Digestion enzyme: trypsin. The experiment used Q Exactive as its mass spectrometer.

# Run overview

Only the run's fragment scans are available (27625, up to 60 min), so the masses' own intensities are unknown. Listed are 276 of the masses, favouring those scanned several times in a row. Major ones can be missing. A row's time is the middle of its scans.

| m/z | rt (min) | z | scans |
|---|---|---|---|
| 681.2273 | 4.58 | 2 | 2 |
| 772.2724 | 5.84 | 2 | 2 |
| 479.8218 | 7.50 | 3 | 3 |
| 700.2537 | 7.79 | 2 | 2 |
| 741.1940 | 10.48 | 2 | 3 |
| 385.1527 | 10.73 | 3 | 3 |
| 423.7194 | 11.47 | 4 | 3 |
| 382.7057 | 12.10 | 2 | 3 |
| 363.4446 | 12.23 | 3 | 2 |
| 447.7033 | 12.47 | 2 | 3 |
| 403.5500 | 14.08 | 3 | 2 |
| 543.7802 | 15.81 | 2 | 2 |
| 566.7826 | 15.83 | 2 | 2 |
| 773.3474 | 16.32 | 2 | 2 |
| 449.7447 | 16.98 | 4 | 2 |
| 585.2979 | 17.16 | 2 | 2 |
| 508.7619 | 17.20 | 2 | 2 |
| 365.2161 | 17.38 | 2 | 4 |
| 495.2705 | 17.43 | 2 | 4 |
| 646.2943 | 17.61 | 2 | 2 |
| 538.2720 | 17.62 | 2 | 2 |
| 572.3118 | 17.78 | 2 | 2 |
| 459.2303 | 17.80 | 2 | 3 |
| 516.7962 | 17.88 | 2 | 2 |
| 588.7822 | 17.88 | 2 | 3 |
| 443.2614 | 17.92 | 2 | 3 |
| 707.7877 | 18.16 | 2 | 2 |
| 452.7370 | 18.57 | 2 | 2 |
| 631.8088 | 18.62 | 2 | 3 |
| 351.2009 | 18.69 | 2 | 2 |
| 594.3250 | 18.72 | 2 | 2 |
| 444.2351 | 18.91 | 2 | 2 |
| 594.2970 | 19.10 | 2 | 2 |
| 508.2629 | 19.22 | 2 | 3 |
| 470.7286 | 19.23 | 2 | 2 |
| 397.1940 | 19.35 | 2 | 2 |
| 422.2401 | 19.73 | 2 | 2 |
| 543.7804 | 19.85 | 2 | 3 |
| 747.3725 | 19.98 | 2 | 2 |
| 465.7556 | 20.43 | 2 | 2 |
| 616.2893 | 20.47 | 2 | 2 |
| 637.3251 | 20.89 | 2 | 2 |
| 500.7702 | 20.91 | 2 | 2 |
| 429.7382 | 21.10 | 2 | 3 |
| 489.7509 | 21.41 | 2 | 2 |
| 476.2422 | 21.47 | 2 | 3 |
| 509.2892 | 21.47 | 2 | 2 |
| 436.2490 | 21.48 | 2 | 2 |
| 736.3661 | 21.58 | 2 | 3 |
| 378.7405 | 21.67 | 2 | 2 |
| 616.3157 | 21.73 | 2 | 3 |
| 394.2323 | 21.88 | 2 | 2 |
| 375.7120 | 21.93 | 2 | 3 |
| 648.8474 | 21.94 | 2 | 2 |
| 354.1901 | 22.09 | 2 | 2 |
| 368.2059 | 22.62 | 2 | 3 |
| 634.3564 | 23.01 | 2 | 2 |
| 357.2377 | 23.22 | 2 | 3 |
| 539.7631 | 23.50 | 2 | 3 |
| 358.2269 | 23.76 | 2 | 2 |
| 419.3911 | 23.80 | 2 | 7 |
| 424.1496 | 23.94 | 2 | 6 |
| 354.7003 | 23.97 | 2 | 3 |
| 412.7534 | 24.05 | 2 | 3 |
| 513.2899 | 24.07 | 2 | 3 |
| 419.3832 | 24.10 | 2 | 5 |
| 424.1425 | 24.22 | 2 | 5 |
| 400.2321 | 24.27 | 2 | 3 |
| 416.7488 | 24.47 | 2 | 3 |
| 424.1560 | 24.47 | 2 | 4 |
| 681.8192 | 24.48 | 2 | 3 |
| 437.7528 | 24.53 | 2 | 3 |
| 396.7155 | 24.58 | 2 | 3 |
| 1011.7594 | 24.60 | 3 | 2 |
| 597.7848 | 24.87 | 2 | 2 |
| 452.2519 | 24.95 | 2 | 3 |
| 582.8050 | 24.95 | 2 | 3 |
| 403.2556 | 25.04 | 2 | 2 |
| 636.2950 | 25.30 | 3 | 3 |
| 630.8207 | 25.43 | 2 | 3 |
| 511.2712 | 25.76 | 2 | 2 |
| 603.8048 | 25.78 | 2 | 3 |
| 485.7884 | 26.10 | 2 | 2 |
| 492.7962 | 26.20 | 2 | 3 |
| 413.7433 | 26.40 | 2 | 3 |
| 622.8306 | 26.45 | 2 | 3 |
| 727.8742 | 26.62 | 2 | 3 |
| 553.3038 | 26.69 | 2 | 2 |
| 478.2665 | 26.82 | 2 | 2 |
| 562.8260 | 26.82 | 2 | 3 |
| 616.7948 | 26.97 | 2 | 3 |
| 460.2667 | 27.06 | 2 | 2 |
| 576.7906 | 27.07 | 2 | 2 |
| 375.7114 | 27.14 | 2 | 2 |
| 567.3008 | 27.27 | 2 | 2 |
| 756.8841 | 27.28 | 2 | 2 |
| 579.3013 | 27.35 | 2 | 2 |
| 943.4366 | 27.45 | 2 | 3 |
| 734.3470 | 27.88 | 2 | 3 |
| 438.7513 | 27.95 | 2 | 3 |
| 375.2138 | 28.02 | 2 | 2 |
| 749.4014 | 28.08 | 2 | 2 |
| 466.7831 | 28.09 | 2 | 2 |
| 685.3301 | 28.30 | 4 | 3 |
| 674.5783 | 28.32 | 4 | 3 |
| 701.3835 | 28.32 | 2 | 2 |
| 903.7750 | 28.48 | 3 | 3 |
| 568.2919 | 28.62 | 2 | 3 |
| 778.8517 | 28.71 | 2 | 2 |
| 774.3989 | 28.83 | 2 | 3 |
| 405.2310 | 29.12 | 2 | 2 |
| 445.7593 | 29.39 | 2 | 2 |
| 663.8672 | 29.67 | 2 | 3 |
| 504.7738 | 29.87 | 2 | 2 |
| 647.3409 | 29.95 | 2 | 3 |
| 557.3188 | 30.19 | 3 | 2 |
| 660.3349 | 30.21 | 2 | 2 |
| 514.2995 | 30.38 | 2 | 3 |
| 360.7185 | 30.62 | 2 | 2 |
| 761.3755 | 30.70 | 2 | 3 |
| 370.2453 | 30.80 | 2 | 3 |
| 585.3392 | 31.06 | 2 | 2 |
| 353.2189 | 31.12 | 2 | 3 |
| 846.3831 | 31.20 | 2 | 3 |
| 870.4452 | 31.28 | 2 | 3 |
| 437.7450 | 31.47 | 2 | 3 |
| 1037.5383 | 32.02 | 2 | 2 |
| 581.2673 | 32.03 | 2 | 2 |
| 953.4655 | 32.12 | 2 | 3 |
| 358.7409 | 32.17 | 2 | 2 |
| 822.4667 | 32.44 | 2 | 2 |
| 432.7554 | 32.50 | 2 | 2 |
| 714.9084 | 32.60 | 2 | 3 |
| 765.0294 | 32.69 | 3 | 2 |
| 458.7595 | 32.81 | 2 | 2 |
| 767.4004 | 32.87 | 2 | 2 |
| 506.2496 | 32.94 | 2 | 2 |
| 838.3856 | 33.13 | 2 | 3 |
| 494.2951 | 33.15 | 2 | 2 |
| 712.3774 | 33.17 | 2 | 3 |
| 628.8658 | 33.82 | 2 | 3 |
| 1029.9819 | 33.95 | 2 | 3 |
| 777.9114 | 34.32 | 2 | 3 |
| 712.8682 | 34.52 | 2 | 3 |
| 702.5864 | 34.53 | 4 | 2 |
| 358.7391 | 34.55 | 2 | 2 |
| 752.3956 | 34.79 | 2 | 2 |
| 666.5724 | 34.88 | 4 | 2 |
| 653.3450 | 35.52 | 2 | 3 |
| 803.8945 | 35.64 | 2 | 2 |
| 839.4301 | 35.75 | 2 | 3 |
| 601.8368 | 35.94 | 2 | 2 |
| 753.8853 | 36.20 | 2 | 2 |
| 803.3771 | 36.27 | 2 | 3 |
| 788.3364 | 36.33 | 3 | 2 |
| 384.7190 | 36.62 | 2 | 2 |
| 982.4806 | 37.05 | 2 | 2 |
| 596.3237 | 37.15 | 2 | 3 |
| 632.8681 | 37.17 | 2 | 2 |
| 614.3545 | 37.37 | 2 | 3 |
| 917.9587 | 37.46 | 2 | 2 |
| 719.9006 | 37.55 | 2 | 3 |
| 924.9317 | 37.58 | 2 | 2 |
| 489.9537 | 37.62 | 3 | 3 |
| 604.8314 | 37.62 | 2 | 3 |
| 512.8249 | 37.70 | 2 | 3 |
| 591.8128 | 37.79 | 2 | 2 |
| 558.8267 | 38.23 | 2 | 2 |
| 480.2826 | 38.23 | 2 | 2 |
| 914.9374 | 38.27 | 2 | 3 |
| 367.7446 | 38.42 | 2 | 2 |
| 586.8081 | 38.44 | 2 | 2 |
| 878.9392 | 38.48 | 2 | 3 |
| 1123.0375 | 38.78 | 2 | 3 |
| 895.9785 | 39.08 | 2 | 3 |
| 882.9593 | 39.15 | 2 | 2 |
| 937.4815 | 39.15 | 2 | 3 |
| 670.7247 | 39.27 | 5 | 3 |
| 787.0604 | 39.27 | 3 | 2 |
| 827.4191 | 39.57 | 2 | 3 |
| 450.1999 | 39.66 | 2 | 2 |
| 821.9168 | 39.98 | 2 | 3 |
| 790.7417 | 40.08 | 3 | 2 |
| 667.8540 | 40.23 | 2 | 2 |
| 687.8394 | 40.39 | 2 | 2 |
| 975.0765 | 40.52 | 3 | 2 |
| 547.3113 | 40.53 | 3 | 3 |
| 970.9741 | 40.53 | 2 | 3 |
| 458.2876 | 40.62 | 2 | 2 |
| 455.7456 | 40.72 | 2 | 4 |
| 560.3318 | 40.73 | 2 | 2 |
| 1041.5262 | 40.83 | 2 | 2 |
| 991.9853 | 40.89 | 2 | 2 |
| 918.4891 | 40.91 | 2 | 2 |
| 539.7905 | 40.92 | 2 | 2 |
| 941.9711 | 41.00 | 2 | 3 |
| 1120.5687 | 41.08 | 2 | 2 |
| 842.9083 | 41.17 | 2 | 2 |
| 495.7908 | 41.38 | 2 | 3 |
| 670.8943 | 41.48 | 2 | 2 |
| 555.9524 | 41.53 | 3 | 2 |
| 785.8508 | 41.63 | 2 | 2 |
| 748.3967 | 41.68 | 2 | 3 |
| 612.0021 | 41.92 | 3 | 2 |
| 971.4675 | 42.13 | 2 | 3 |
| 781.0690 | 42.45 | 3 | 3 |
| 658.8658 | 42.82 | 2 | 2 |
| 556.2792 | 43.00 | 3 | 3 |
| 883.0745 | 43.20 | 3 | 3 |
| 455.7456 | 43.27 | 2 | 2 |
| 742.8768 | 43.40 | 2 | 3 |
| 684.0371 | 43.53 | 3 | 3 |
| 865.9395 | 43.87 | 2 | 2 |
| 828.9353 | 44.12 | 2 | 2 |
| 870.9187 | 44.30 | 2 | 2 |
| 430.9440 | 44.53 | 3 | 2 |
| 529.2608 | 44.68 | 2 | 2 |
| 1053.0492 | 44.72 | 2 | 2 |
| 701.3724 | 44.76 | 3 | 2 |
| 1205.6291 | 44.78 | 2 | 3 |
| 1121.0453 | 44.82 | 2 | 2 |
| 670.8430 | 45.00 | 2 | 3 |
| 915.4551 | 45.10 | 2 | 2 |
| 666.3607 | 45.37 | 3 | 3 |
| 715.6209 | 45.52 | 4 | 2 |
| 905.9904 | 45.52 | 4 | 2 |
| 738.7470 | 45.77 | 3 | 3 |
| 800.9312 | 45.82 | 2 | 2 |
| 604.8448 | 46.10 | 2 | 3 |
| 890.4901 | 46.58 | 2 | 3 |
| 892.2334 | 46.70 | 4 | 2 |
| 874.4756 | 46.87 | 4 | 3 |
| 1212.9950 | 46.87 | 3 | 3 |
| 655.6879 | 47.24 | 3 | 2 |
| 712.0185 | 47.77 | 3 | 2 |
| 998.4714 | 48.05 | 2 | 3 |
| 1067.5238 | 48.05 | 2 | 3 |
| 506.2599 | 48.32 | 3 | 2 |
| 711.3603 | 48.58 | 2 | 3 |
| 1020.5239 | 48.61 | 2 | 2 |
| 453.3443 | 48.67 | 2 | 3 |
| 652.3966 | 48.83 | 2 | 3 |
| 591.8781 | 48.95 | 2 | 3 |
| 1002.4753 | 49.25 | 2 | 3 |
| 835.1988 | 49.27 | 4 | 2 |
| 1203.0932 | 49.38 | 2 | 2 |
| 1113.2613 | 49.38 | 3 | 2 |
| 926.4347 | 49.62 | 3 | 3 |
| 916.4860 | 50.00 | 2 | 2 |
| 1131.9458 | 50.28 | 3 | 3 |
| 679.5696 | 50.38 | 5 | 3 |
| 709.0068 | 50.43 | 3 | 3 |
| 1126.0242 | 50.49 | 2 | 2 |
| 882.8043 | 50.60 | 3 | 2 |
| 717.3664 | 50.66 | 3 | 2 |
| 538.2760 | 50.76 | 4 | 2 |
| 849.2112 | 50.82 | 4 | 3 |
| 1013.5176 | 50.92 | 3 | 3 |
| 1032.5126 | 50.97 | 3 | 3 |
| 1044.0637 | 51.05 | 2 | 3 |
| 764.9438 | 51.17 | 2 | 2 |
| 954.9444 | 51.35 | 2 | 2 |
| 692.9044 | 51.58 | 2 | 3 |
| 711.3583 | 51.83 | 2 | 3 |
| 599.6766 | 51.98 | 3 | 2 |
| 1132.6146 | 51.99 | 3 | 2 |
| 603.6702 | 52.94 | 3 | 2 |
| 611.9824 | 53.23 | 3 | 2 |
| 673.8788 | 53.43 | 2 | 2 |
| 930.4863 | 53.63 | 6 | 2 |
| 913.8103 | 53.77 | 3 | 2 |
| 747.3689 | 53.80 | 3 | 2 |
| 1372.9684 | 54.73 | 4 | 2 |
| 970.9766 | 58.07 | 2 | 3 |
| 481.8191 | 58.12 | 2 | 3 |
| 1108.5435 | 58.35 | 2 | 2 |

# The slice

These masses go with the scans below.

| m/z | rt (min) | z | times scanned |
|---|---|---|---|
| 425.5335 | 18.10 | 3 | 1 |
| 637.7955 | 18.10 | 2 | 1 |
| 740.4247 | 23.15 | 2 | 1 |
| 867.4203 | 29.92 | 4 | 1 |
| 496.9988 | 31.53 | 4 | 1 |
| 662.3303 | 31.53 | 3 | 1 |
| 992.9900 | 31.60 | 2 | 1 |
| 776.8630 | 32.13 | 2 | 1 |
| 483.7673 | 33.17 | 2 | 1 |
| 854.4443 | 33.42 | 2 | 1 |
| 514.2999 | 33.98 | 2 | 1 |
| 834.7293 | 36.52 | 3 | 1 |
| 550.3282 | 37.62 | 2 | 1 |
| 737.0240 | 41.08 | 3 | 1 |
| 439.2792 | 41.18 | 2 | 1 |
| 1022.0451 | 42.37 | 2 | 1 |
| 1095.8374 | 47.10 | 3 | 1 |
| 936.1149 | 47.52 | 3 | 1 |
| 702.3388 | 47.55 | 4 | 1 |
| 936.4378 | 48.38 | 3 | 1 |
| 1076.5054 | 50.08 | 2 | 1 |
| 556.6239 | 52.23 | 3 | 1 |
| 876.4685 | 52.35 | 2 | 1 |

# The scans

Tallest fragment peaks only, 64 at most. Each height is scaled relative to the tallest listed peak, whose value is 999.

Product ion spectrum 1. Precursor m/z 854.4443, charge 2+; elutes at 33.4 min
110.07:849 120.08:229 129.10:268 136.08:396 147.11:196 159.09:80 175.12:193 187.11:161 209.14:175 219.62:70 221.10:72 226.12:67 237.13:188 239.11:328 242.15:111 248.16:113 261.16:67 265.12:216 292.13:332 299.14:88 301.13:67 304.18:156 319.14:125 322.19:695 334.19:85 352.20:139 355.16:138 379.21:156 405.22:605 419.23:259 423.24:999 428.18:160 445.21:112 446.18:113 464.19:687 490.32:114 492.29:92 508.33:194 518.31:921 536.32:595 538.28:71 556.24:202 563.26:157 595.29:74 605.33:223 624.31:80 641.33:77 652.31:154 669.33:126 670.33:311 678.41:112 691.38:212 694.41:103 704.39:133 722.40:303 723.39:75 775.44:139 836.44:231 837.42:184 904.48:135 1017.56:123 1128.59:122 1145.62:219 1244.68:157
Peak identities:
- y1, 147.11
- y2, 248.16
- y4, 419.23
- y6, 605.33
- y8, 775.44
- y9, 904.48
- y10, 1017.56
- y11, 1145.62
- y12, 1244.68
- y13^2+, 691.38
- b3, 464.19
- b4, 563.26
- y1-H2O, 129.10
- y8-H2O^2+, 379.21
- y11-NH3, 1128.59
- b3-H2O, 446.18
- a2, 299.14
- immonium H, 110.07
- immonium Y, 136.08
Ranked matches:
  YYHVQLEGISVGNTK (prob. 0.99)

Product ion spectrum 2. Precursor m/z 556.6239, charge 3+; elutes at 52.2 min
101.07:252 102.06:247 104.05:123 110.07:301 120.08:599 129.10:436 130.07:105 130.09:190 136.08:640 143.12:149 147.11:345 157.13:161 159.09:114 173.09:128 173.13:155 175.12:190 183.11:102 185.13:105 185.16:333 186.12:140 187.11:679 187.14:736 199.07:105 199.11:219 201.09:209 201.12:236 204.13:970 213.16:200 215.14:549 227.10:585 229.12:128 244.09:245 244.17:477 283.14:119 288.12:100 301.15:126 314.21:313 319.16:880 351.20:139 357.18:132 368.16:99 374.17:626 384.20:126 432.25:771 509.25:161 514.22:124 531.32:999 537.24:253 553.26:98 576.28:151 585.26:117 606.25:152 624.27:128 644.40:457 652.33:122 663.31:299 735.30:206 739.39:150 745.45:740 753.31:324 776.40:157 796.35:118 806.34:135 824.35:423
Peak identities:
- y1, 147.11
- y2, 204.13
- y3, 319.16
- y4, 432.25
- y5, 531.32
- y6, 644.40
- y7, 745.45
- b2, 227.10
- b3, 374.17
- b4, 537.24
- b5, 624.27
- b6, 753.31
- b7, 824.35
- y1-H2O, 129.10
- y1-NH3, 130.09
- y2-H2O, 186.12
- y2-NH3, 187.11
- y3-H2O, 301.15
- b5-H2O, 606.25
- b6-H2O, 735.30
- b7-H2O, 806.34
- a2, 199.11
- a7, 796.35
- internal EA-CO, 173.09
- internal VT-CO, 173.13
- internal VT-H2O, 183.11
- internal LV-CO, 185.16
- internal TL-CO, 187.14
- internal EA, 201.09
- internal VT, 201.12
- internal LV, 213.16
- internal TL, 215.14
- internal ID, 229.12
- internal SEA, 288.12
- internal VTL, 314.21
- immonium E, 102.06
- immonium F, 120.08
- immonium Y, 136.08
Ranked matches:
  PEFYSEAVTLVIDGK (prob. 0.99)

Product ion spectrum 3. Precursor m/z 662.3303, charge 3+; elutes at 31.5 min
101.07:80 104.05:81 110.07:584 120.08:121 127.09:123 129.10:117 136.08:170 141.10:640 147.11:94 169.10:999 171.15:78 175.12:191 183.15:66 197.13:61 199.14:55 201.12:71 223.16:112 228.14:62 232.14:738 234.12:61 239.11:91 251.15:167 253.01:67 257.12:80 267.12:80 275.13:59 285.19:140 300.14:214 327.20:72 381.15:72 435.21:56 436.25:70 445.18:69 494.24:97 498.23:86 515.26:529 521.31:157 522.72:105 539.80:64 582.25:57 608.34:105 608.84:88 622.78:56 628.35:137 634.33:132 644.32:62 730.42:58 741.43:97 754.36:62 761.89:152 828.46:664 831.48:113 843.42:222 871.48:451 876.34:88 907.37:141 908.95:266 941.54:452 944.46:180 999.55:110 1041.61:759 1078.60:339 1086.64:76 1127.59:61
Peak identities:
- y1, 175.12
- y2, 232.14
- y5, 515.26
- y6, 628.35
- y7, 741.43
- y8, 828.46
- y9, 941.54
- y10, 1078.60
- y10^2+, 539.80
- y14^2+, 761.89
- y15^2+, 843.42
- y16^2+, 908.95
- y17^2+, 944.46
- b2, 169.10
- b3, 300.14
- b8, 907.37
- b9^2+, 522.72
- b11^2+, 622.78
- y5-NH3, 498.23
- a2, 141.10
- internal IS, 201.12
- internal HI-CO, 223.16
- internal HI, 251.15
- internal HH, 275.13
- internal GSYH, 445.18
- immonium M, 104.05
- immonium H, 110.07
- immonium Y, 136.08
Ranked matches:
  PAMYGSYHHISLLPADGR (prob. 0.99)

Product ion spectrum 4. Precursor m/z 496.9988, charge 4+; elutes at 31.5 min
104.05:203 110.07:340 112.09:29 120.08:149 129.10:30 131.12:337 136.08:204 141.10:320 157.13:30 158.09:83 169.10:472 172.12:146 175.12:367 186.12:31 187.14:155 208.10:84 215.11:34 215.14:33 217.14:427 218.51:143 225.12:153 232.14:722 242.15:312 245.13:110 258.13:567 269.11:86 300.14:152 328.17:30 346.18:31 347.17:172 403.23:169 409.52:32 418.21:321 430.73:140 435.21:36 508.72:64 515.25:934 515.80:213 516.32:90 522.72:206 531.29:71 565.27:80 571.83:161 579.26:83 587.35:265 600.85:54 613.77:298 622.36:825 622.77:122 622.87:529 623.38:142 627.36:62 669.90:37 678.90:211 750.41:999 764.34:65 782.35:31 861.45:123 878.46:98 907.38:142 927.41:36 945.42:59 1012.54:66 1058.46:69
Same neutral mass as scan 3, in a different charge state and at about the same time. The peaks in common include that scan's b2, b3, b8, b9^2+, y1, y2 and y5.
Peak identities:
- y1, 175.12
- y2, 232.14
- y3, 347.17
- y4, 418.21
- y5, 515.25
- y5^2+, 258.13
- b2, 169.10
- b3, 300.14
- b8, 907.38
- b9^2+, 522.72
- b10^2+, 579.26
- y1-NH3, 158.09
- y2-NH3, 215.11
- y10-NH3^2+, 531.29
- b11-H2O^2+, 613.77
- a2, 141.10
- immonium M, 104.05
- immonium H, 110.07
- immonium R-NH3, 112.09
- immonium Y, 136.08
Ranked matches:
  PAMYGSYHHISLLPADGR (prob. 0.99)

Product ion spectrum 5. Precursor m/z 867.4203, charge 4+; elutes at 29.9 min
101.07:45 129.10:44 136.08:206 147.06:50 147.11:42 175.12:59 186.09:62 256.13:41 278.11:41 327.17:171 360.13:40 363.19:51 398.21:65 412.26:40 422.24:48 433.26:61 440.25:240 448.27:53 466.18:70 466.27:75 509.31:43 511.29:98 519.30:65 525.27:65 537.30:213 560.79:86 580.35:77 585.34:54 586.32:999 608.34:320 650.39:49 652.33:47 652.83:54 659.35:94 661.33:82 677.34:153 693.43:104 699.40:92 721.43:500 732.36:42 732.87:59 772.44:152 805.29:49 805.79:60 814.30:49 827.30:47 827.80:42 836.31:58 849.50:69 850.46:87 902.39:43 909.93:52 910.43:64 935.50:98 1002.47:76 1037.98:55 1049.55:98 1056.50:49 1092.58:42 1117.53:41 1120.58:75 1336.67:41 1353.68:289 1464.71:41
Peak identities:
- y1, 147.11
- y4, 448.27
- y5, 585.34
- y9, 1056.50
- y12, 1353.68
- y12^2+, 677.34
- y15^2+, 909.93
- y17^2+, 1002.47
- y18^2+, 1037.98
- b3, 433.26
- b5, 659.35
- b6, 772.44
- b7, 935.50
- b8, 1049.55
- b8^2+, 525.27
- b9, 1120.58
- b9^2+, 560.79
- b11^2+, 661.33
- b13^2+, 732.36
- y1-H2O, 129.10
- y12-NH3, 1336.67
- y13-NH3, 1464.71
- y13-NH3^2+, 732.87
- b11-H2O^2+, 652.33
- b11-NH3^2+, 652.83
- a9, 1092.58
- internal GQC(+71.04), 360.13
- internal QC(+71.04)Y, 466.18
- immonium Q, 101.07
- immonium Y, 136.08
- y15^2+ 13C, 910.43
Ranked matches:
  IYRPEIYNANSAAGQC(+71.04)YQPSLNNQDHSLTK (prob. 0.99)

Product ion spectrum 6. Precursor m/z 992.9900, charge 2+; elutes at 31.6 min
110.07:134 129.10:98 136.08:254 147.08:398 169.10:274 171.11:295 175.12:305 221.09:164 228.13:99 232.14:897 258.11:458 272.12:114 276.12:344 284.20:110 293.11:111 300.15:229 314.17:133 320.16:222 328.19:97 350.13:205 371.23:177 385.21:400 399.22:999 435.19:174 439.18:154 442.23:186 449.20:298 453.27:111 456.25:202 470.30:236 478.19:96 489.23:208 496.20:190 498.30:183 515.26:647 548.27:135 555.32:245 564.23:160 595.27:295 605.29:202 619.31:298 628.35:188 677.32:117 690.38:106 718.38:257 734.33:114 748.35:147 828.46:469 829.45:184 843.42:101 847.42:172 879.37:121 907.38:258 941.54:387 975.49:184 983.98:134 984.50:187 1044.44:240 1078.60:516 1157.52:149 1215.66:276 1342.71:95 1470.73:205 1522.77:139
Same neutral mass as scan 4, in a different charge state and at about the same time. Recurring here: scan 4's b2, b8, y1, y2 and y5.
Peak identities:
- y1, 175.12
- y2, 232.14
- y5, 515.26
- y6, 628.35
- y8, 828.46
- y9, 941.54
- y10, 1078.60
- y11, 1215.66
- y14, 1522.77
- y15^2+, 843.42
- b2, 169.10
- b8, 907.38
- b9, 1044.44
- b10, 1157.52
- b13, 1470.73
- prec-H2O^2+, 983.98
- immonium H, 110.07
- immonium Y, 136.08
Ranked matches:
  PAMYGSYHHISLLPADGR (prob. 0.99)

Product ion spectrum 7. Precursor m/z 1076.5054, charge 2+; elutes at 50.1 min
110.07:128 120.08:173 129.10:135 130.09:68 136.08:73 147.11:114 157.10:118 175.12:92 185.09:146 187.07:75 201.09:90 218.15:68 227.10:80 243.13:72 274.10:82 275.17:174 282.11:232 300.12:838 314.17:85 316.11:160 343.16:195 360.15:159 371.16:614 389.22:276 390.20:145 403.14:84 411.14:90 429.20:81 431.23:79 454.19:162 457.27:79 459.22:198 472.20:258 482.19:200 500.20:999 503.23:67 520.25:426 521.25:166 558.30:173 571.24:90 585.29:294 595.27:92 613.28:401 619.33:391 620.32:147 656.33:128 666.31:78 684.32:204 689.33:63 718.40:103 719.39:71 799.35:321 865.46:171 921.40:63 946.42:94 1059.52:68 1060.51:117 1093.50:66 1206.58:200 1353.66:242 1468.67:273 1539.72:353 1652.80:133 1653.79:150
Peak identities:
- y1, 147.11
- y2, 218.15
- y3, 275.17
- y4, 389.22
- y5, 520.25
- y6, 619.33
- y7, 718.40
- y8, 865.46
- y11, 1206.58
- y12, 1353.66
- y13, 1468.67
- y14, 1539.72
- y15, 1652.80
- b2, 185.09
- b3, 300.12
- b4, 371.16
- b5, 500.20
- b6, 613.28
- b7, 684.32
- b8, 799.35
- b9, 946.42
- y1-H2O, 129.10
- y1-NH3, 130.09
- y5-NH3, 503.23
- y10-H2O, 1059.52
- y10-NH3, 1060.51
- b3-H2O, 282.11
- b5-H2O, 482.19
- b6-H2O, 595.27
- b7-H2O, 666.31
- a2, 157.10
- a4, 343.16
- a5, 472.20
- a6, 585.29
- a7, 656.33
- internal DA, 187.07
- internal AE, 201.09
- internal EP, 227.10
- internal EL, 243.13
- internal SDA, 274.10
- internal AEL, 314.17
- internal DAE, 316.11
- internal PDF, 360.15
- internal SDAE, 403.14
- internal DAEL, 429.20
- internal PDFV, 459.22
- internal PDFVV, 558.30
- internal PDFVVM, 689.33
- immonium F, 120.08
Ranked matches:
  PSDAELADFEPDFVVMNGAK (prob. 0.99)

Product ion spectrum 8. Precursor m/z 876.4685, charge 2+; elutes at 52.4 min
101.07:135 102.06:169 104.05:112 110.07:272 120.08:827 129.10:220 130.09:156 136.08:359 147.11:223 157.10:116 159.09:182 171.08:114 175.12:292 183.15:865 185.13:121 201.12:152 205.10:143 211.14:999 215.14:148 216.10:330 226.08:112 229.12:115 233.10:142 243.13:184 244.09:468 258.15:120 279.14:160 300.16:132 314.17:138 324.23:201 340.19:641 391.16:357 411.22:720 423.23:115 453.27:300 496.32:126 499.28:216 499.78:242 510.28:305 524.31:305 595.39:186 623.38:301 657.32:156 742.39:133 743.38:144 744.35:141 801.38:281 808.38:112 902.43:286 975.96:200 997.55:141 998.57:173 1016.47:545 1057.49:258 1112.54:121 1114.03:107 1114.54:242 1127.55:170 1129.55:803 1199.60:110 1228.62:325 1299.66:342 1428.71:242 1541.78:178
Peak identities:
- y1, 147.11
- y3, 423.23
- y5, 657.32
- y6, 744.35
- y7, 801.38
- y8, 902.43
- y9, 1016.47
- y10, 1129.55
- y11, 1228.62
- y12, 1299.66
- y13, 1428.71
- y14, 1541.78
- b2, 211.14
- b3, 324.23
- b4, 453.27
- b5, 524.31
- b6, 623.38
- y1-H2O, 129.10
- y1-NH3, 130.09
- y2-H2O, 258.15
- a2, 183.15
- a5, 496.32
- a6, 595.39
- internal LE-CO, 215.14
- internal NT, 216.10
- internal LE, 243.13
- internal EAV, 300.16
- internal LEA, 314.17
- internal PLE, 340.19
- internal PLEA, 411.22
- immonium E, 102.06
- immonium F, 120.08
Ranked matches:
  LPLEAVLNTGSFSFEK (prob. 0.99)

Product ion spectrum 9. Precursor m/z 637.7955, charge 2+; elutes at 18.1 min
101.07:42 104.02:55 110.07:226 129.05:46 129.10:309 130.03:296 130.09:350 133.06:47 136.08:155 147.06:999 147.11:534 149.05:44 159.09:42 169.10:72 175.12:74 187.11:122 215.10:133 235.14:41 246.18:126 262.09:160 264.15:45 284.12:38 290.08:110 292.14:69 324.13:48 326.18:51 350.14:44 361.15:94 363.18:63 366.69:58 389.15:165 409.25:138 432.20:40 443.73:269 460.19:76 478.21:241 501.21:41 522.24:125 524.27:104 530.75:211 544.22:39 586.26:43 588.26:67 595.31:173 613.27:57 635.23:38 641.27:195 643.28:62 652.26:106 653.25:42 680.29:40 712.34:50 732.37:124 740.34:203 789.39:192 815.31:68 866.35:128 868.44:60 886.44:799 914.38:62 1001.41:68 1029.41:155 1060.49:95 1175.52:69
Peak identities:
- y1, 147.11
- y2, 246.18
- y3, 409.25
- y4, 524.27
- y5, 595.31
- y6, 732.37
- y6^2+, 366.69
- y7, 789.39
- y8, 886.44
- y8^2+, 443.73
- y9, 1060.49
- y9^2+, 530.75
- y10, 1175.52
- y10^2+, 588.26
- b2, 215.10
- b3, 389.15
- b6, 680.29
- b8, 866.35
- b9, 1029.41
- y1-H2O, 129.10
- y1-NH3, 130.09
- y8-H2O, 868.44
- y9-NH3^2+, 522.24
- a2, 187.11
- a3, 361.15
- a9, 1001.41
- internal DC(+71.04)-CO, 262.09
- internal DC(+71.04), 290.08
- internal PGH, 292.14
- internal HAD, 324.13
- internal ADY, 350.14
- internal PGHA, 363.18
- internal PGHAD, 478.21
- internal PGHADY, 641.27
- immonium H, 110.07
- immonium Y, 136.08
Ranked matches:
  VDC(+71.04)PGHADYVK (prob. 0.99)

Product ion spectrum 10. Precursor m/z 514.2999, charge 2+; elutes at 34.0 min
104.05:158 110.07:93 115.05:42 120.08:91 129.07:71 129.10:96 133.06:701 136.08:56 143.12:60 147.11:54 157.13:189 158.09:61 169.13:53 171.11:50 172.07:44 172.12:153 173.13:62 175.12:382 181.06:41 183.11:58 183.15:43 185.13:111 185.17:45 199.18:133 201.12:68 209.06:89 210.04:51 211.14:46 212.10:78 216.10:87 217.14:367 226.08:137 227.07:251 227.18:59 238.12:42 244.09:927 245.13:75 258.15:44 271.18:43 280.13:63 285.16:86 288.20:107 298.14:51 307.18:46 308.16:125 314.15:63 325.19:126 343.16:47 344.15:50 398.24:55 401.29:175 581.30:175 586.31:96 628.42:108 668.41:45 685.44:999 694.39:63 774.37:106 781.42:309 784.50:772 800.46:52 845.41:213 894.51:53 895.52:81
Peak identities:
- y1, 175.12
- y2, 288.20
- y3, 401.29
- y5, 628.42
- y6, 685.44
- y7, 784.50
- b2, 244.09
- b3, 343.16
- y1-NH3, 158.09
- y2-NH3, 271.18
- y6-NH3, 668.41
- b2-H2O, 226.08
- b2-NH3, 227.07
- a2, 216.10
- internal GN, 172.07
- internal IL-CO, 199.18
- internal IL, 227.18
- internal QVG, 285.16
- internal GNIL, 398.24
Ranked matches:
  DQVGNILLR (prob. 0.99)

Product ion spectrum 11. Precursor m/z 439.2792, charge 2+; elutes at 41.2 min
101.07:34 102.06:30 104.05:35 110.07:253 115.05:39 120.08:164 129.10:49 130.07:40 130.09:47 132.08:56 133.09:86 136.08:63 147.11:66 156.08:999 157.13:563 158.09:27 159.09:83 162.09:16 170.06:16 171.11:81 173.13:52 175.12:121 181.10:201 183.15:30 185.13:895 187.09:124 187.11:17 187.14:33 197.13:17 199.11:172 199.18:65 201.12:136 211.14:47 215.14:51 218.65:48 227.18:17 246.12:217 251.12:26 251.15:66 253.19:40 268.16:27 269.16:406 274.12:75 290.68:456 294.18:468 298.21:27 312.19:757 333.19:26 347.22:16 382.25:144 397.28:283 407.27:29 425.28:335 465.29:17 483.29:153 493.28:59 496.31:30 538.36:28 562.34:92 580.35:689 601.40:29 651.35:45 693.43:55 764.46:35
Peak identities:
- y1, 156.08
- y2, 269.16
- y3, 382.25
- y4, 483.29
- y5, 580.35
- y5^2+, 290.68
- y6, 693.43
- y6^2+, 347.22
- b2, 185.13
- b3, 298.21
- b5, 496.31
- y2-H2O, 251.15
- y4-H2O, 465.29
- y5-H2O, 562.34
- a2, 157.13
- internal PT-CO, 171.11
- internal PT-H2O, 181.10
- internal IP-CO, 183.15
- internal TL-CO, 187.14
- internal TL-H2O, 197.13
- internal PT, 199.11
- internal LI-CO, 199.18
- internal IP, 211.14
- internal TL, 215.14
- internal LI, 227.18
- internal IPT-H2O, 294.18
- internal IPT, 312.19
- internal IPTL, 425.28
- immonium H, 110.07
Ranked matches:
  LAIPTLIH (prob. 0.99)

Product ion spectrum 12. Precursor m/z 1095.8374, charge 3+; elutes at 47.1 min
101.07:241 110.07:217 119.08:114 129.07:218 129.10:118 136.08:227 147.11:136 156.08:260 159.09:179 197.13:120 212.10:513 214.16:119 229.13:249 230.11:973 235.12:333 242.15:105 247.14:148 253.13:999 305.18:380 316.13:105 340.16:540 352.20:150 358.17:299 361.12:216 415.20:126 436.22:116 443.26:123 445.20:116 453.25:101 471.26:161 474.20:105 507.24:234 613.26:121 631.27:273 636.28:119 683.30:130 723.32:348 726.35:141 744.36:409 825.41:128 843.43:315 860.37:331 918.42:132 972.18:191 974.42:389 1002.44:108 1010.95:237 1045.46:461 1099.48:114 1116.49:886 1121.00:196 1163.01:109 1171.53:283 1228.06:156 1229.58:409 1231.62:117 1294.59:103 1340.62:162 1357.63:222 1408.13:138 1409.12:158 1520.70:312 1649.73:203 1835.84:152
Peak identities:
- y1, 147.11
- y3, 305.18
- y5, 507.24
- y6, 636.28
- y7, 723.32
- y8, 860.37
- y9, 974.42
- y10, 1045.46
- y11, 1116.49
- y12, 1229.58
- y13, 1357.63
- y14, 1520.70
- y15, 1649.73
- y16, 1835.84
- y16^2+, 918.42
- y18^2+, 1010.95
- y20^2+, 1121.00
- y21^2+, 1171.53
- y22^2+, 1228.06
- y25^2+, 1408.13
- b2, 129.07
- b3, 230.11
- b4, 358.17
- b5, 471.26
- y1-H2O, 129.10
- y11-NH3, 1099.48
- y13-NH3, 1340.62
- y18-NH3^2+, 1002.44
- y21-NH3^2+, 1163.01
- b3-H2O, 212.10
- b4-H2O, 340.16
- b5-H2O, 453.25
- b7-NH3, 683.30
- a2, 101.07
- a5, 443.26
- internal QI-CO, 214.16
- internal QI, 242.15
- internal WE, 316.13
- internal NDM, 361.12
- internal INDM, 474.20
- immonium H, 110.07
- immonium Y, 136.08
- immonium W, 159.09
Ranked matches:
  GATQINDMLTGYGQWEYQIAANHSESDGTK (prob. 0.99)

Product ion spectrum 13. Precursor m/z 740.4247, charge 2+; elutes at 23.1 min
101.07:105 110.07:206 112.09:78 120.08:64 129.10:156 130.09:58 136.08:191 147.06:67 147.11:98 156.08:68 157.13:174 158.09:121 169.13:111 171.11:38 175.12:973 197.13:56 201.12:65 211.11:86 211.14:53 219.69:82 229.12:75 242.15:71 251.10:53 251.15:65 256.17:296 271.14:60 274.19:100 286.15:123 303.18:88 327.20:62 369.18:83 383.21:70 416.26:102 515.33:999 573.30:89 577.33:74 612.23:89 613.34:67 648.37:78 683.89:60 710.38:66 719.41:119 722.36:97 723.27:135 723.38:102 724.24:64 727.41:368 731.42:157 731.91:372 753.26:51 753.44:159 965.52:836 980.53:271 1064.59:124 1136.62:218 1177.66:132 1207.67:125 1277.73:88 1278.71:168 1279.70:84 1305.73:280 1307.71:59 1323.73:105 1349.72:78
Peak identities:
- y1, 175.12
- y2, 303.18
- y3, 416.26
- y4, 515.33
- y6, 727.41
- y10^2+, 577.33
- y12^2+, 648.37
- y13^2+, 683.89
- b3, 256.17
- b4, 327.20
- b8, 753.44
- b10, 965.52
- b11, 1064.59
- b12, 1177.66
- b13, 1305.73
- y1-NH3, 158.09
- y2-NH3, 286.15
- y5-NH3, 613.34
- y6-NH3, 710.38
- y8-NH3, 980.53
- y10-NH3, 1136.62
- y11-NH3, 1207.67
- y12-H2O, 1277.73
- y12-NH3, 1278.71
- y13-NH3, 1349.72
- a2, 157.13
- prec-H2O^2+, 731.42
- prec-NH3^2+, 731.91
- internal LQ, 242.15
- internal GVN, 271.14
- immonium Q, 101.07
- immonium R-NH3, 112.09
Ranked matches:
  IAAAGVNRPDVLQR (prob. 0.99)

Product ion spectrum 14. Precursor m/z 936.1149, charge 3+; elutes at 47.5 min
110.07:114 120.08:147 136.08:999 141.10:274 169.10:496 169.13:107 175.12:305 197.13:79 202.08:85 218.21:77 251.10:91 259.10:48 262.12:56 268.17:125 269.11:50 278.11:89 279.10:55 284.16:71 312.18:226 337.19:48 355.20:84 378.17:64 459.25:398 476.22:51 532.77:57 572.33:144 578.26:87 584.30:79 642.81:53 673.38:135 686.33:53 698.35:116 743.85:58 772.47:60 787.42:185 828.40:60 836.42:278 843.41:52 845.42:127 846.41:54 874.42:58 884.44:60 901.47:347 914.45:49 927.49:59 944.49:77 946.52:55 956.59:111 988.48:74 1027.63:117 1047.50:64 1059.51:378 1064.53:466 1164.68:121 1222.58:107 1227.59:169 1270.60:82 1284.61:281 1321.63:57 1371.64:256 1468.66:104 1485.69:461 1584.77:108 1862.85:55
Peak identities:
- y1, 175.12
- y2, 312.18
- y3, 459.25
- y4, 572.33
- y5, 673.38
- y6, 787.42
- y7, 901.47
- y8, 1064.53
- y8^2+, 532.77
- y9, 1227.59
- y10, 1284.61
- y10^2+, 642.81
- y11, 1371.64
- y11^2+, 686.33
- y12, 1485.69
- y13, 1584.77
- y14^2+, 874.42
- y15, 1862.85
- b2, 169.10
- b3, 268.17
- b4, 355.20
- b6, 584.30
- b7, 698.35
- b8, 845.42
- b9, 944.49
- b10, 1059.51
- b11, 1222.58
- y7-NH3, 884.44
- y8-NH3, 1047.50
- y12-NH3, 1468.66
- b8-NH3, 828.40
- a2, 141.10
- internal PV-CO, 169.13
- internal PV, 197.13
- internal NS, 202.08
- internal DY-CO, 251.10
- internal NSG, 259.10
- internal NF, 262.12
- internal YN, 278.11
- internal DY, 279.10
- internal PVS, 284.16
- internal VDY, 378.17
- internal NFVD, 476.22
- immonium H, 110.07
- immonium F, 120.08
- immonium Y, 136.08
Ranked matches:
  APVSTQNFVDYVNSGYYNNTIFHR (prob. 0.99)

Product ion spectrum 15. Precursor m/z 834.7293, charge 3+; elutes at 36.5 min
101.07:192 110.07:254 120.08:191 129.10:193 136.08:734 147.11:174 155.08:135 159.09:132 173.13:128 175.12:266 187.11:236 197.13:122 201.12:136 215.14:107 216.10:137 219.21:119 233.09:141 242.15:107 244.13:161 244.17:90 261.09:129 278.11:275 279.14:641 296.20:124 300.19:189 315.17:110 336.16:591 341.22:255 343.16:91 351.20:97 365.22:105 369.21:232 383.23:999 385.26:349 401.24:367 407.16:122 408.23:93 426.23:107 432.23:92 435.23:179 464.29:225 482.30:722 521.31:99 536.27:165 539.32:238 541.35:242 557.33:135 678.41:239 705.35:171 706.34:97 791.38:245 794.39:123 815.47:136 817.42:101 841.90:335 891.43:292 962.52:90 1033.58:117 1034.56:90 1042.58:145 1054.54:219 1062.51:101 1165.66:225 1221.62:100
Peak identities:
- y1, 175.12
- y3, 385.26
- y5, 541.35
- y6, 678.41
- y7, 815.47
- y8, 962.52
- y9, 1033.58
- y11, 1221.62
- y13^2+, 705.35
- y15^2+, 791.38
- y16^2+, 841.90
- y17^2+, 891.43
- y21^2+, 1062.51
- b2, 278.11
- b2-NH3, 261.09
- internal N(+0.98)GGI, 343.16
- immonium H, 110.07
- immonium F, 120.08
- immonium Y, 136.08
Ranked matches:
  YNTN(+0.98)GGIVTGDGMGMAFHHGVPLR (prob. 0.90)

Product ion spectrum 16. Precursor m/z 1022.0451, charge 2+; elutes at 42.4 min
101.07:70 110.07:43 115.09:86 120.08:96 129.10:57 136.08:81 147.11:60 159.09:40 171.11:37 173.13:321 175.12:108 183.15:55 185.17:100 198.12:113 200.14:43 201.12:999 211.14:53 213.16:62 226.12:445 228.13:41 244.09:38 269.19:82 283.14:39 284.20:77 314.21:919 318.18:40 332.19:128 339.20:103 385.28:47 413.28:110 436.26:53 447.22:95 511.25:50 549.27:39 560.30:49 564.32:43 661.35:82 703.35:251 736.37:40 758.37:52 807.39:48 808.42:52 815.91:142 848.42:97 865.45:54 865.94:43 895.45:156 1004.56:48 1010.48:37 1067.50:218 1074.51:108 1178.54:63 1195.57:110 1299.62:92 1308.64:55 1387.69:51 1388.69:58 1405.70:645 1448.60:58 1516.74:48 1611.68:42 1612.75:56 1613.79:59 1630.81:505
Peak identities:
- y1, 147.11
- y3, 332.19
- y4, 447.22
- y5, 560.30
- y6, 661.35
- y7, 808.42
- y8, 895.45
- y9, 1010.48
- y10, 1067.50
- y11, 1195.57
- y12, 1308.64
- y13, 1405.70
- y13^2+, 703.35
- y15, 1630.81
- y15^2+, 815.91
- b2, 201.12
- b3, 314.21
- b4, 413.28
- y1-H2O, 129.10
- y11-NH3, 1178.54
- y13-H2O, 1387.69
- y14-NH3, 1516.74
- y14-H2O^2+, 758.37
- y15-NH3, 1613.79
- y15-NH3^2+, 807.39
- a2, 173.13
- a4, 385.28
- internal PL-CO, 183.15
- internal VI-CO, 185.17
- internal PQ-CO, 198.12
- internal PL, 211.14
- internal VI, 213.16
- internal PQ, 226.12
- internal QPL, 339.20
- internal PQPL, 436.26
- internal PLQGD, 511.25
- immonium Q, 101.07
- immonium F, 120.08
- y13-H2O 13C, 1388.69
Ranked matches:
  TVIVPQPLQGDSFTIDGQK (prob. 0.99)

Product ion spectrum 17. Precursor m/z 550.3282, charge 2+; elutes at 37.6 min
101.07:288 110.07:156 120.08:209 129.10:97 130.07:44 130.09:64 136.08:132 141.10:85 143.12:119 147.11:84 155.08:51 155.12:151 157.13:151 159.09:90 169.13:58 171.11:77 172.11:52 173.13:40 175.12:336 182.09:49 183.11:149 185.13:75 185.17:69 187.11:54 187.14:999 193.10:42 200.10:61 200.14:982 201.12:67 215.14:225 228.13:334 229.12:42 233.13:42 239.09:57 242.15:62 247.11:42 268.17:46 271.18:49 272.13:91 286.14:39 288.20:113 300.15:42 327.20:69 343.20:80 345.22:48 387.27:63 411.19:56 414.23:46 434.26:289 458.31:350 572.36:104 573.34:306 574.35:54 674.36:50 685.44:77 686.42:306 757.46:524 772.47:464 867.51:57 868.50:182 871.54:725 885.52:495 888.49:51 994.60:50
Peak identities:
- y1, 175.12
- y2, 288.20
- y3, 387.27
- y4, 458.31
- y5, 573.34
- y6, 686.42
- y7, 757.46
- y8, 885.52
- b2, 215.14
- b3, 343.20
- b4, 414.23
- y2-NH3, 271.18
- y8-H2O, 867.51
- y8-NH3, 868.50
- y8-H2O^2+, 434.26
- a2, 187.14
- internal AV-CO, 143.12
- internal AL-CO, 157.13
- internal AV, 171.11
- internal QA-CO, 172.11
- internal AL, 185.13
- internal QA, 200.10
- internal LD-CO, 201.12
- internal LD, 229.12
- internal LQ, 242.15
- internal DAV, 286.14
- internal ALD, 300.15
- immonium Q, 101.07
Ranked matches:
  TLQALDAVIR (prob. 0.99)

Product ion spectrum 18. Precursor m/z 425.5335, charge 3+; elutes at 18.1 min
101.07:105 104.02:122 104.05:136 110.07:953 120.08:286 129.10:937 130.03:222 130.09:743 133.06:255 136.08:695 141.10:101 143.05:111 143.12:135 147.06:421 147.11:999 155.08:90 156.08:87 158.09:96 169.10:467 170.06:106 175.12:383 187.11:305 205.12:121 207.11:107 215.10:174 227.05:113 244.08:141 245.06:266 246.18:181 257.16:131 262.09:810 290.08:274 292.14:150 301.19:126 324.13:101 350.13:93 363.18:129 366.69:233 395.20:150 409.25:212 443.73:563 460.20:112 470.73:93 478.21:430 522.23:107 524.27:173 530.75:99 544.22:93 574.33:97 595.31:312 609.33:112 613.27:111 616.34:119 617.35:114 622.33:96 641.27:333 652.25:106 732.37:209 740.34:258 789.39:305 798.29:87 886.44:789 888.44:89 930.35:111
The same neutral mass as scan 9, in a different charge state and at about the same time. Recurring here: scan 9's y4, y5, y6, y6^2+, y7, y8, y8^2+ and y9^2+.
Peak identities:
- y1, 147.11
- y2, 246.18
- y3, 409.25
- y4, 524.27
- y5, 595.31
- y6, 732.37
- y6^2+, 366.69
- y7, 789.39
- y7^2+, 395.20
- y8, 886.44
- y8^2+, 443.73
- y9^2+, 530.75
- b2, 215.10
- y1-H2O, 129.10
- y1-NH3, 130.09
- y9-NH3^2+, 522.23
- a2, 187.11
- internal PG, 155.08
- internal DC(+71.04)-CO, 262.09
- internal DC(+71.04), 290.08
- internal PGH, 292.14
- internal HAD, 324.13
- internal ADY, 350.13
- internal PGHA, 363.18
- internal PGHAD, 478.21
- internal PGHADY, 641.27
- immonium H, 110.07
- immonium Y, 136.08
Ranked matches:
  VDC(+71.04)PGHADYVK (prob. 0.99)

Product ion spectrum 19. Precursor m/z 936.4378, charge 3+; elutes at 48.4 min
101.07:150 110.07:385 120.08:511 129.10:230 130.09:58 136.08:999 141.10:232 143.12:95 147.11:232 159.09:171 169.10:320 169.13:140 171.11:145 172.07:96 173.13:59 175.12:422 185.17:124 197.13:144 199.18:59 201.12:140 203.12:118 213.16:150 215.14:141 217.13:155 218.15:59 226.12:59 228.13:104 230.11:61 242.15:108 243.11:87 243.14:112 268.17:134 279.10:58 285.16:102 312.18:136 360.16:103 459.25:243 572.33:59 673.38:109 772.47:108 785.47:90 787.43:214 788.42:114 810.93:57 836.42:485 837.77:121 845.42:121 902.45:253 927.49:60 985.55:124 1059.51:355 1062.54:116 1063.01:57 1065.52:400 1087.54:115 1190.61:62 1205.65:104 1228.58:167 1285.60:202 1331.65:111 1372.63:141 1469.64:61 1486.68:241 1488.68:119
Against scan 14, this peptide measures about 0.97 Da heavier. Shared peaks include that scan's b8, b10, y1, y2, y3, y4, y5 and y6. Shifted by that mass: scan 14's y7 to 902.45, y8 to 1065.52, y9 to 1228.58, y10 to 1285.60, y11 to 1372.63.
Peak identities:
- y1, 175.12
- y2, 312.18
- y3, 459.25
- y4, 572.33
- y5, 673.38
- y6, 787.43
- y7, 902.45
- y8, 1065.52
- y9, 1228.58
- y10, 1285.60
- y11, 1372.63
- y12, 1486.68
- b2, 169.10
- b3, 268.17
- b8, 845.42
- b10, 1059.51
- y12-NH3, 1469.64
- a2, 141.10
- internal PV-CO, 169.13
- internal PV, 197.13
- internal TI, 215.14
- internal TQ, 230.11
- internal QN, 243.11
- internal DY, 279.10
- immonium Q, 101.07
- immonium H, 110.07
- immonium F, 120.08
- immonium Y, 136.08
Ranked matches:
  APVSTQNFVDYVNSGYYN(+0.98)NTIFHR (prob. 0.80)
  APVSTQNFVDYVNSGYYNN(+0.98)TIFHR (prob. 0.15)

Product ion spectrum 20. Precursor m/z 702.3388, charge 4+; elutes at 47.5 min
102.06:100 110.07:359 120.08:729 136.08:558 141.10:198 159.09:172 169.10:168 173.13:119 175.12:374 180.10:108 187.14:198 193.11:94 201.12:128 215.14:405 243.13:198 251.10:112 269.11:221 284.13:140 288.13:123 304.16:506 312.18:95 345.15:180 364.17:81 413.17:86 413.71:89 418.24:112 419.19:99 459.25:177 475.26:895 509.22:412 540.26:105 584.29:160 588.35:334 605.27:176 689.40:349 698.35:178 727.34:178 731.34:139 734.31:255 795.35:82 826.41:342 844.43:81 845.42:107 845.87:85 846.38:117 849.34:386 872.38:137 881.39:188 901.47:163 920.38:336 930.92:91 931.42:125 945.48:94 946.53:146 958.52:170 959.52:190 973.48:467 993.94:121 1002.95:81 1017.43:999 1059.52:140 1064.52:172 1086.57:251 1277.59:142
Same neutral mass as scan 14, in a different charge state and at about the same time. The peaks in common include scan 14's b7, b8, b10, y1, y2, y3, y7 and y8.
Peak identities:
- y1, 175.12
- y2, 312.18
- y3, 459.25
- y7, 901.47
- y8, 1064.52
- b2, 169.10
- b7, 698.35
- b8, 845.42
- b10, 1059.52
- a2, 141.10
- immonium H, 110.07
- immonium F, 120.08
- immonium Y, 136.08
Ranked matches:
  APVSTQNFVDYVNSGYYNNTIFHR (prob. 0.90)

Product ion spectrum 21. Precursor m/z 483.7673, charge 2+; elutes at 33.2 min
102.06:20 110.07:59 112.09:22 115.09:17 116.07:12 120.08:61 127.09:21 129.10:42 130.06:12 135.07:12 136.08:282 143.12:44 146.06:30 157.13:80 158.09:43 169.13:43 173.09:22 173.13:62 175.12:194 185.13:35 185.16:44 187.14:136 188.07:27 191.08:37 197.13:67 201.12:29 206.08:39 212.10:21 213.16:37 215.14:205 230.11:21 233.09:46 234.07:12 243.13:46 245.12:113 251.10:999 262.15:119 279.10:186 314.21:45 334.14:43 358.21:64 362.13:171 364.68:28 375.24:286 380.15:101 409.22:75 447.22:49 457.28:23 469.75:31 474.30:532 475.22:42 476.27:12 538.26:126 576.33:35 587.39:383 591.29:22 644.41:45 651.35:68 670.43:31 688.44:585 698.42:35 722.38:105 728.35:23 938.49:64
Peak identities:
- y1, 175.12
- y2, 262.15
- y3, 375.24
- y4, 474.30
- y5, 587.39
- y6, 688.44
- b2, 279.10
- b3, 380.15
- y1-NH3, 158.09
- y2-NH3, 245.12
- y3-NH3, 358.21
- y6-H2O, 670.43
- b3-H2O, 362.13
- b4-H2O, 475.22
- a2, 251.10
- internal LS-CO, 173.13
- internal LV-CO, 185.16
- internal TL-CO, 187.14
- internal TL-H2O, 197.13
- internal LS, 201.12
- internal LV, 213.16
- internal TL, 215.14
- internal TLV, 314.21
- immonium R-NH3, 112.09
- immonium Y, 136.08
Ranked matches:
  DYTLVLSR (prob. 0.99)

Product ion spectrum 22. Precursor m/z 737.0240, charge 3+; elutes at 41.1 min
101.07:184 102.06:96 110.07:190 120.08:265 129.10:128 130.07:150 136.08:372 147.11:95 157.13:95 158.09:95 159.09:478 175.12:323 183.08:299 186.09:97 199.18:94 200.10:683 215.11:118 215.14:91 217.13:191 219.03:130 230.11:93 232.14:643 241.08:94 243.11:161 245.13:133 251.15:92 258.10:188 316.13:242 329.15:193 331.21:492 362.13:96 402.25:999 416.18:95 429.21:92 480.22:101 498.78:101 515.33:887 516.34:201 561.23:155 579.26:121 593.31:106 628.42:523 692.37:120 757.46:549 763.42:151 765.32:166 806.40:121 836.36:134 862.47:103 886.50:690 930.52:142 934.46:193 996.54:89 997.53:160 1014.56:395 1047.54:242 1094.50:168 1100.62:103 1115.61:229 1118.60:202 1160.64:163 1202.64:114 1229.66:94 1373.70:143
Peak identities:
- y1, 175.12
- y2, 232.14
- y3, 331.21
- y4, 402.25
- y5, 515.33
- y6, 628.42
- y7, 757.46
- y8, 886.50
- y9, 1014.56
- y10, 1115.61
- y11, 1202.64
- y13, 1373.70
- b2, 200.10
- b3, 329.15
- b4, 416.18
- b6, 765.32
- b7, 836.36
- y1-NH3, 158.09
- y2-NH3, 215.11
- y9-NH3, 997.53
- y9-H2O^2+, 498.78
- y11-NH3^2+, 593.31
- b2-NH3, 183.08
- b5-H2O, 561.23
- internal TQ, 230.11
- internal AGN, 243.11
- immonium Q, 101.07
- immonium E, 102.06
- immonium Y, 136.08
- immonium W, 159.09
Ranked matches:
  AQESYWAGNSTQEELLAVGR (prob. 0.99)

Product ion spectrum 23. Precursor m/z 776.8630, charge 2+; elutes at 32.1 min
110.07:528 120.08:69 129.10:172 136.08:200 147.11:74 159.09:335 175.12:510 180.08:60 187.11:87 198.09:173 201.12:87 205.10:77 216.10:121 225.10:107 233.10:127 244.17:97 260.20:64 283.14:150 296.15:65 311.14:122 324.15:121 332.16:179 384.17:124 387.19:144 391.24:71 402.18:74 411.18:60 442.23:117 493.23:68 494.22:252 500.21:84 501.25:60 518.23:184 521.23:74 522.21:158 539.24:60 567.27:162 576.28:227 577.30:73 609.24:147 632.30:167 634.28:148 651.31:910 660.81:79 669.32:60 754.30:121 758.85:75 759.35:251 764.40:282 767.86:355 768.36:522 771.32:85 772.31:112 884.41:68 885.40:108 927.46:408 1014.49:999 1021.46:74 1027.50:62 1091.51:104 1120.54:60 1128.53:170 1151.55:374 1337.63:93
Peak identities:
- y1, 175.12
- y5, 651.31
- y6, 764.40
- y7, 927.46
- y8, 1014.49
- y9, 1151.55
- y9^2+, 576.28
- y10, 1337.63
- y10^2+, 669.32
- b2, 216.10
- b3, 402.18
- b4, 539.24
- b10^2+, 632.30
- y5-NH3, 634.28
- y9-H2O^2+, 567.27
- y10-NH3^2+, 660.81
- b2-H2O, 198.09
- b3-H2O, 384.17
- b4-H2O, 521.23
- b4-NH3, 522.21
- b5-NH3, 609.24
- b6-H2O, 771.32
- b6-NH3, 772.31
- b7-H2O, 884.41
- b7-NH3, 885.40
- prec-H2O^2+, 767.86
- prec-NH3^2+, 768.36
- internal HS, 225.10
- internal WH-CO, 296.15
- internal WH, 324.15
- internal SWH, 411.18
- internal HSYI, 501.25
- immonium H, 110.07
- immonium Y, 136.08
- immonium W, 159.09
Ranked matches:
  QSWHSYIPYTDR (prob. 0.99)

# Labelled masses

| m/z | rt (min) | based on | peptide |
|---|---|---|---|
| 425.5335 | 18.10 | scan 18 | VDC(+71.04)PGHADYVK |
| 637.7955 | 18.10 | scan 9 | VDC(+71.04)PGHADYVK |
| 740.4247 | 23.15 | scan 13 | IAAAGVNRPDVLQR |
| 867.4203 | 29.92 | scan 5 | IYRPEIYNANSAAGQC(+71.04)YQPSLNNQDHSLTK |
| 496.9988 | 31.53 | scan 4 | PAMYGSYHHISLLPADGR |
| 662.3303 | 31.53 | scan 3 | PAMYGSYHHISLLPADGR |
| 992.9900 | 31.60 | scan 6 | PAMYGSYHHISLLPADGR |
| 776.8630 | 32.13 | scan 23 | QSWHSYIPYTDR |
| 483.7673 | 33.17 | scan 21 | DYTLVLSR |
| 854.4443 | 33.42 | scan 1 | YYHVQLEGISVGNTK |
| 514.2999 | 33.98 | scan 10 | DQVGNILLR |
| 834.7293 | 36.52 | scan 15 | YNTN(+0.98)GGIVTGDGMGMAFHHGVPLR |
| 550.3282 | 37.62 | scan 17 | TLQALDAVIR |
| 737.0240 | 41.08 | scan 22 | AQESYWAGNSTQEELLAVGR |
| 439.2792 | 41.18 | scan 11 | LAIPTLIH |
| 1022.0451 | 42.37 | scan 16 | TVIVPQPLQGDSFTIDGQK |
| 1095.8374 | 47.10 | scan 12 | GATQINDMLTGYGQWEYQIAANHSESDGTK |
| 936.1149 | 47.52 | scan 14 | APVSTQNFVDYVNSGYYNNTIFHR |
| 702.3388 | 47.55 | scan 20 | APVSTQNFVDYVNSGYYNNTIFHR |
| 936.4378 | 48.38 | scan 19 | APVSTQNFVDYVNSGYYN(+0.98)NTIFHR (site uncertain) |
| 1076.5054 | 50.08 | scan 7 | PSDAELADFEPDFVVMNGAK |
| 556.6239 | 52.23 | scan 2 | PEFYSEAVTLVIDGK |
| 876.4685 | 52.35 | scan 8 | LPLEAVLNTGSFSFEK |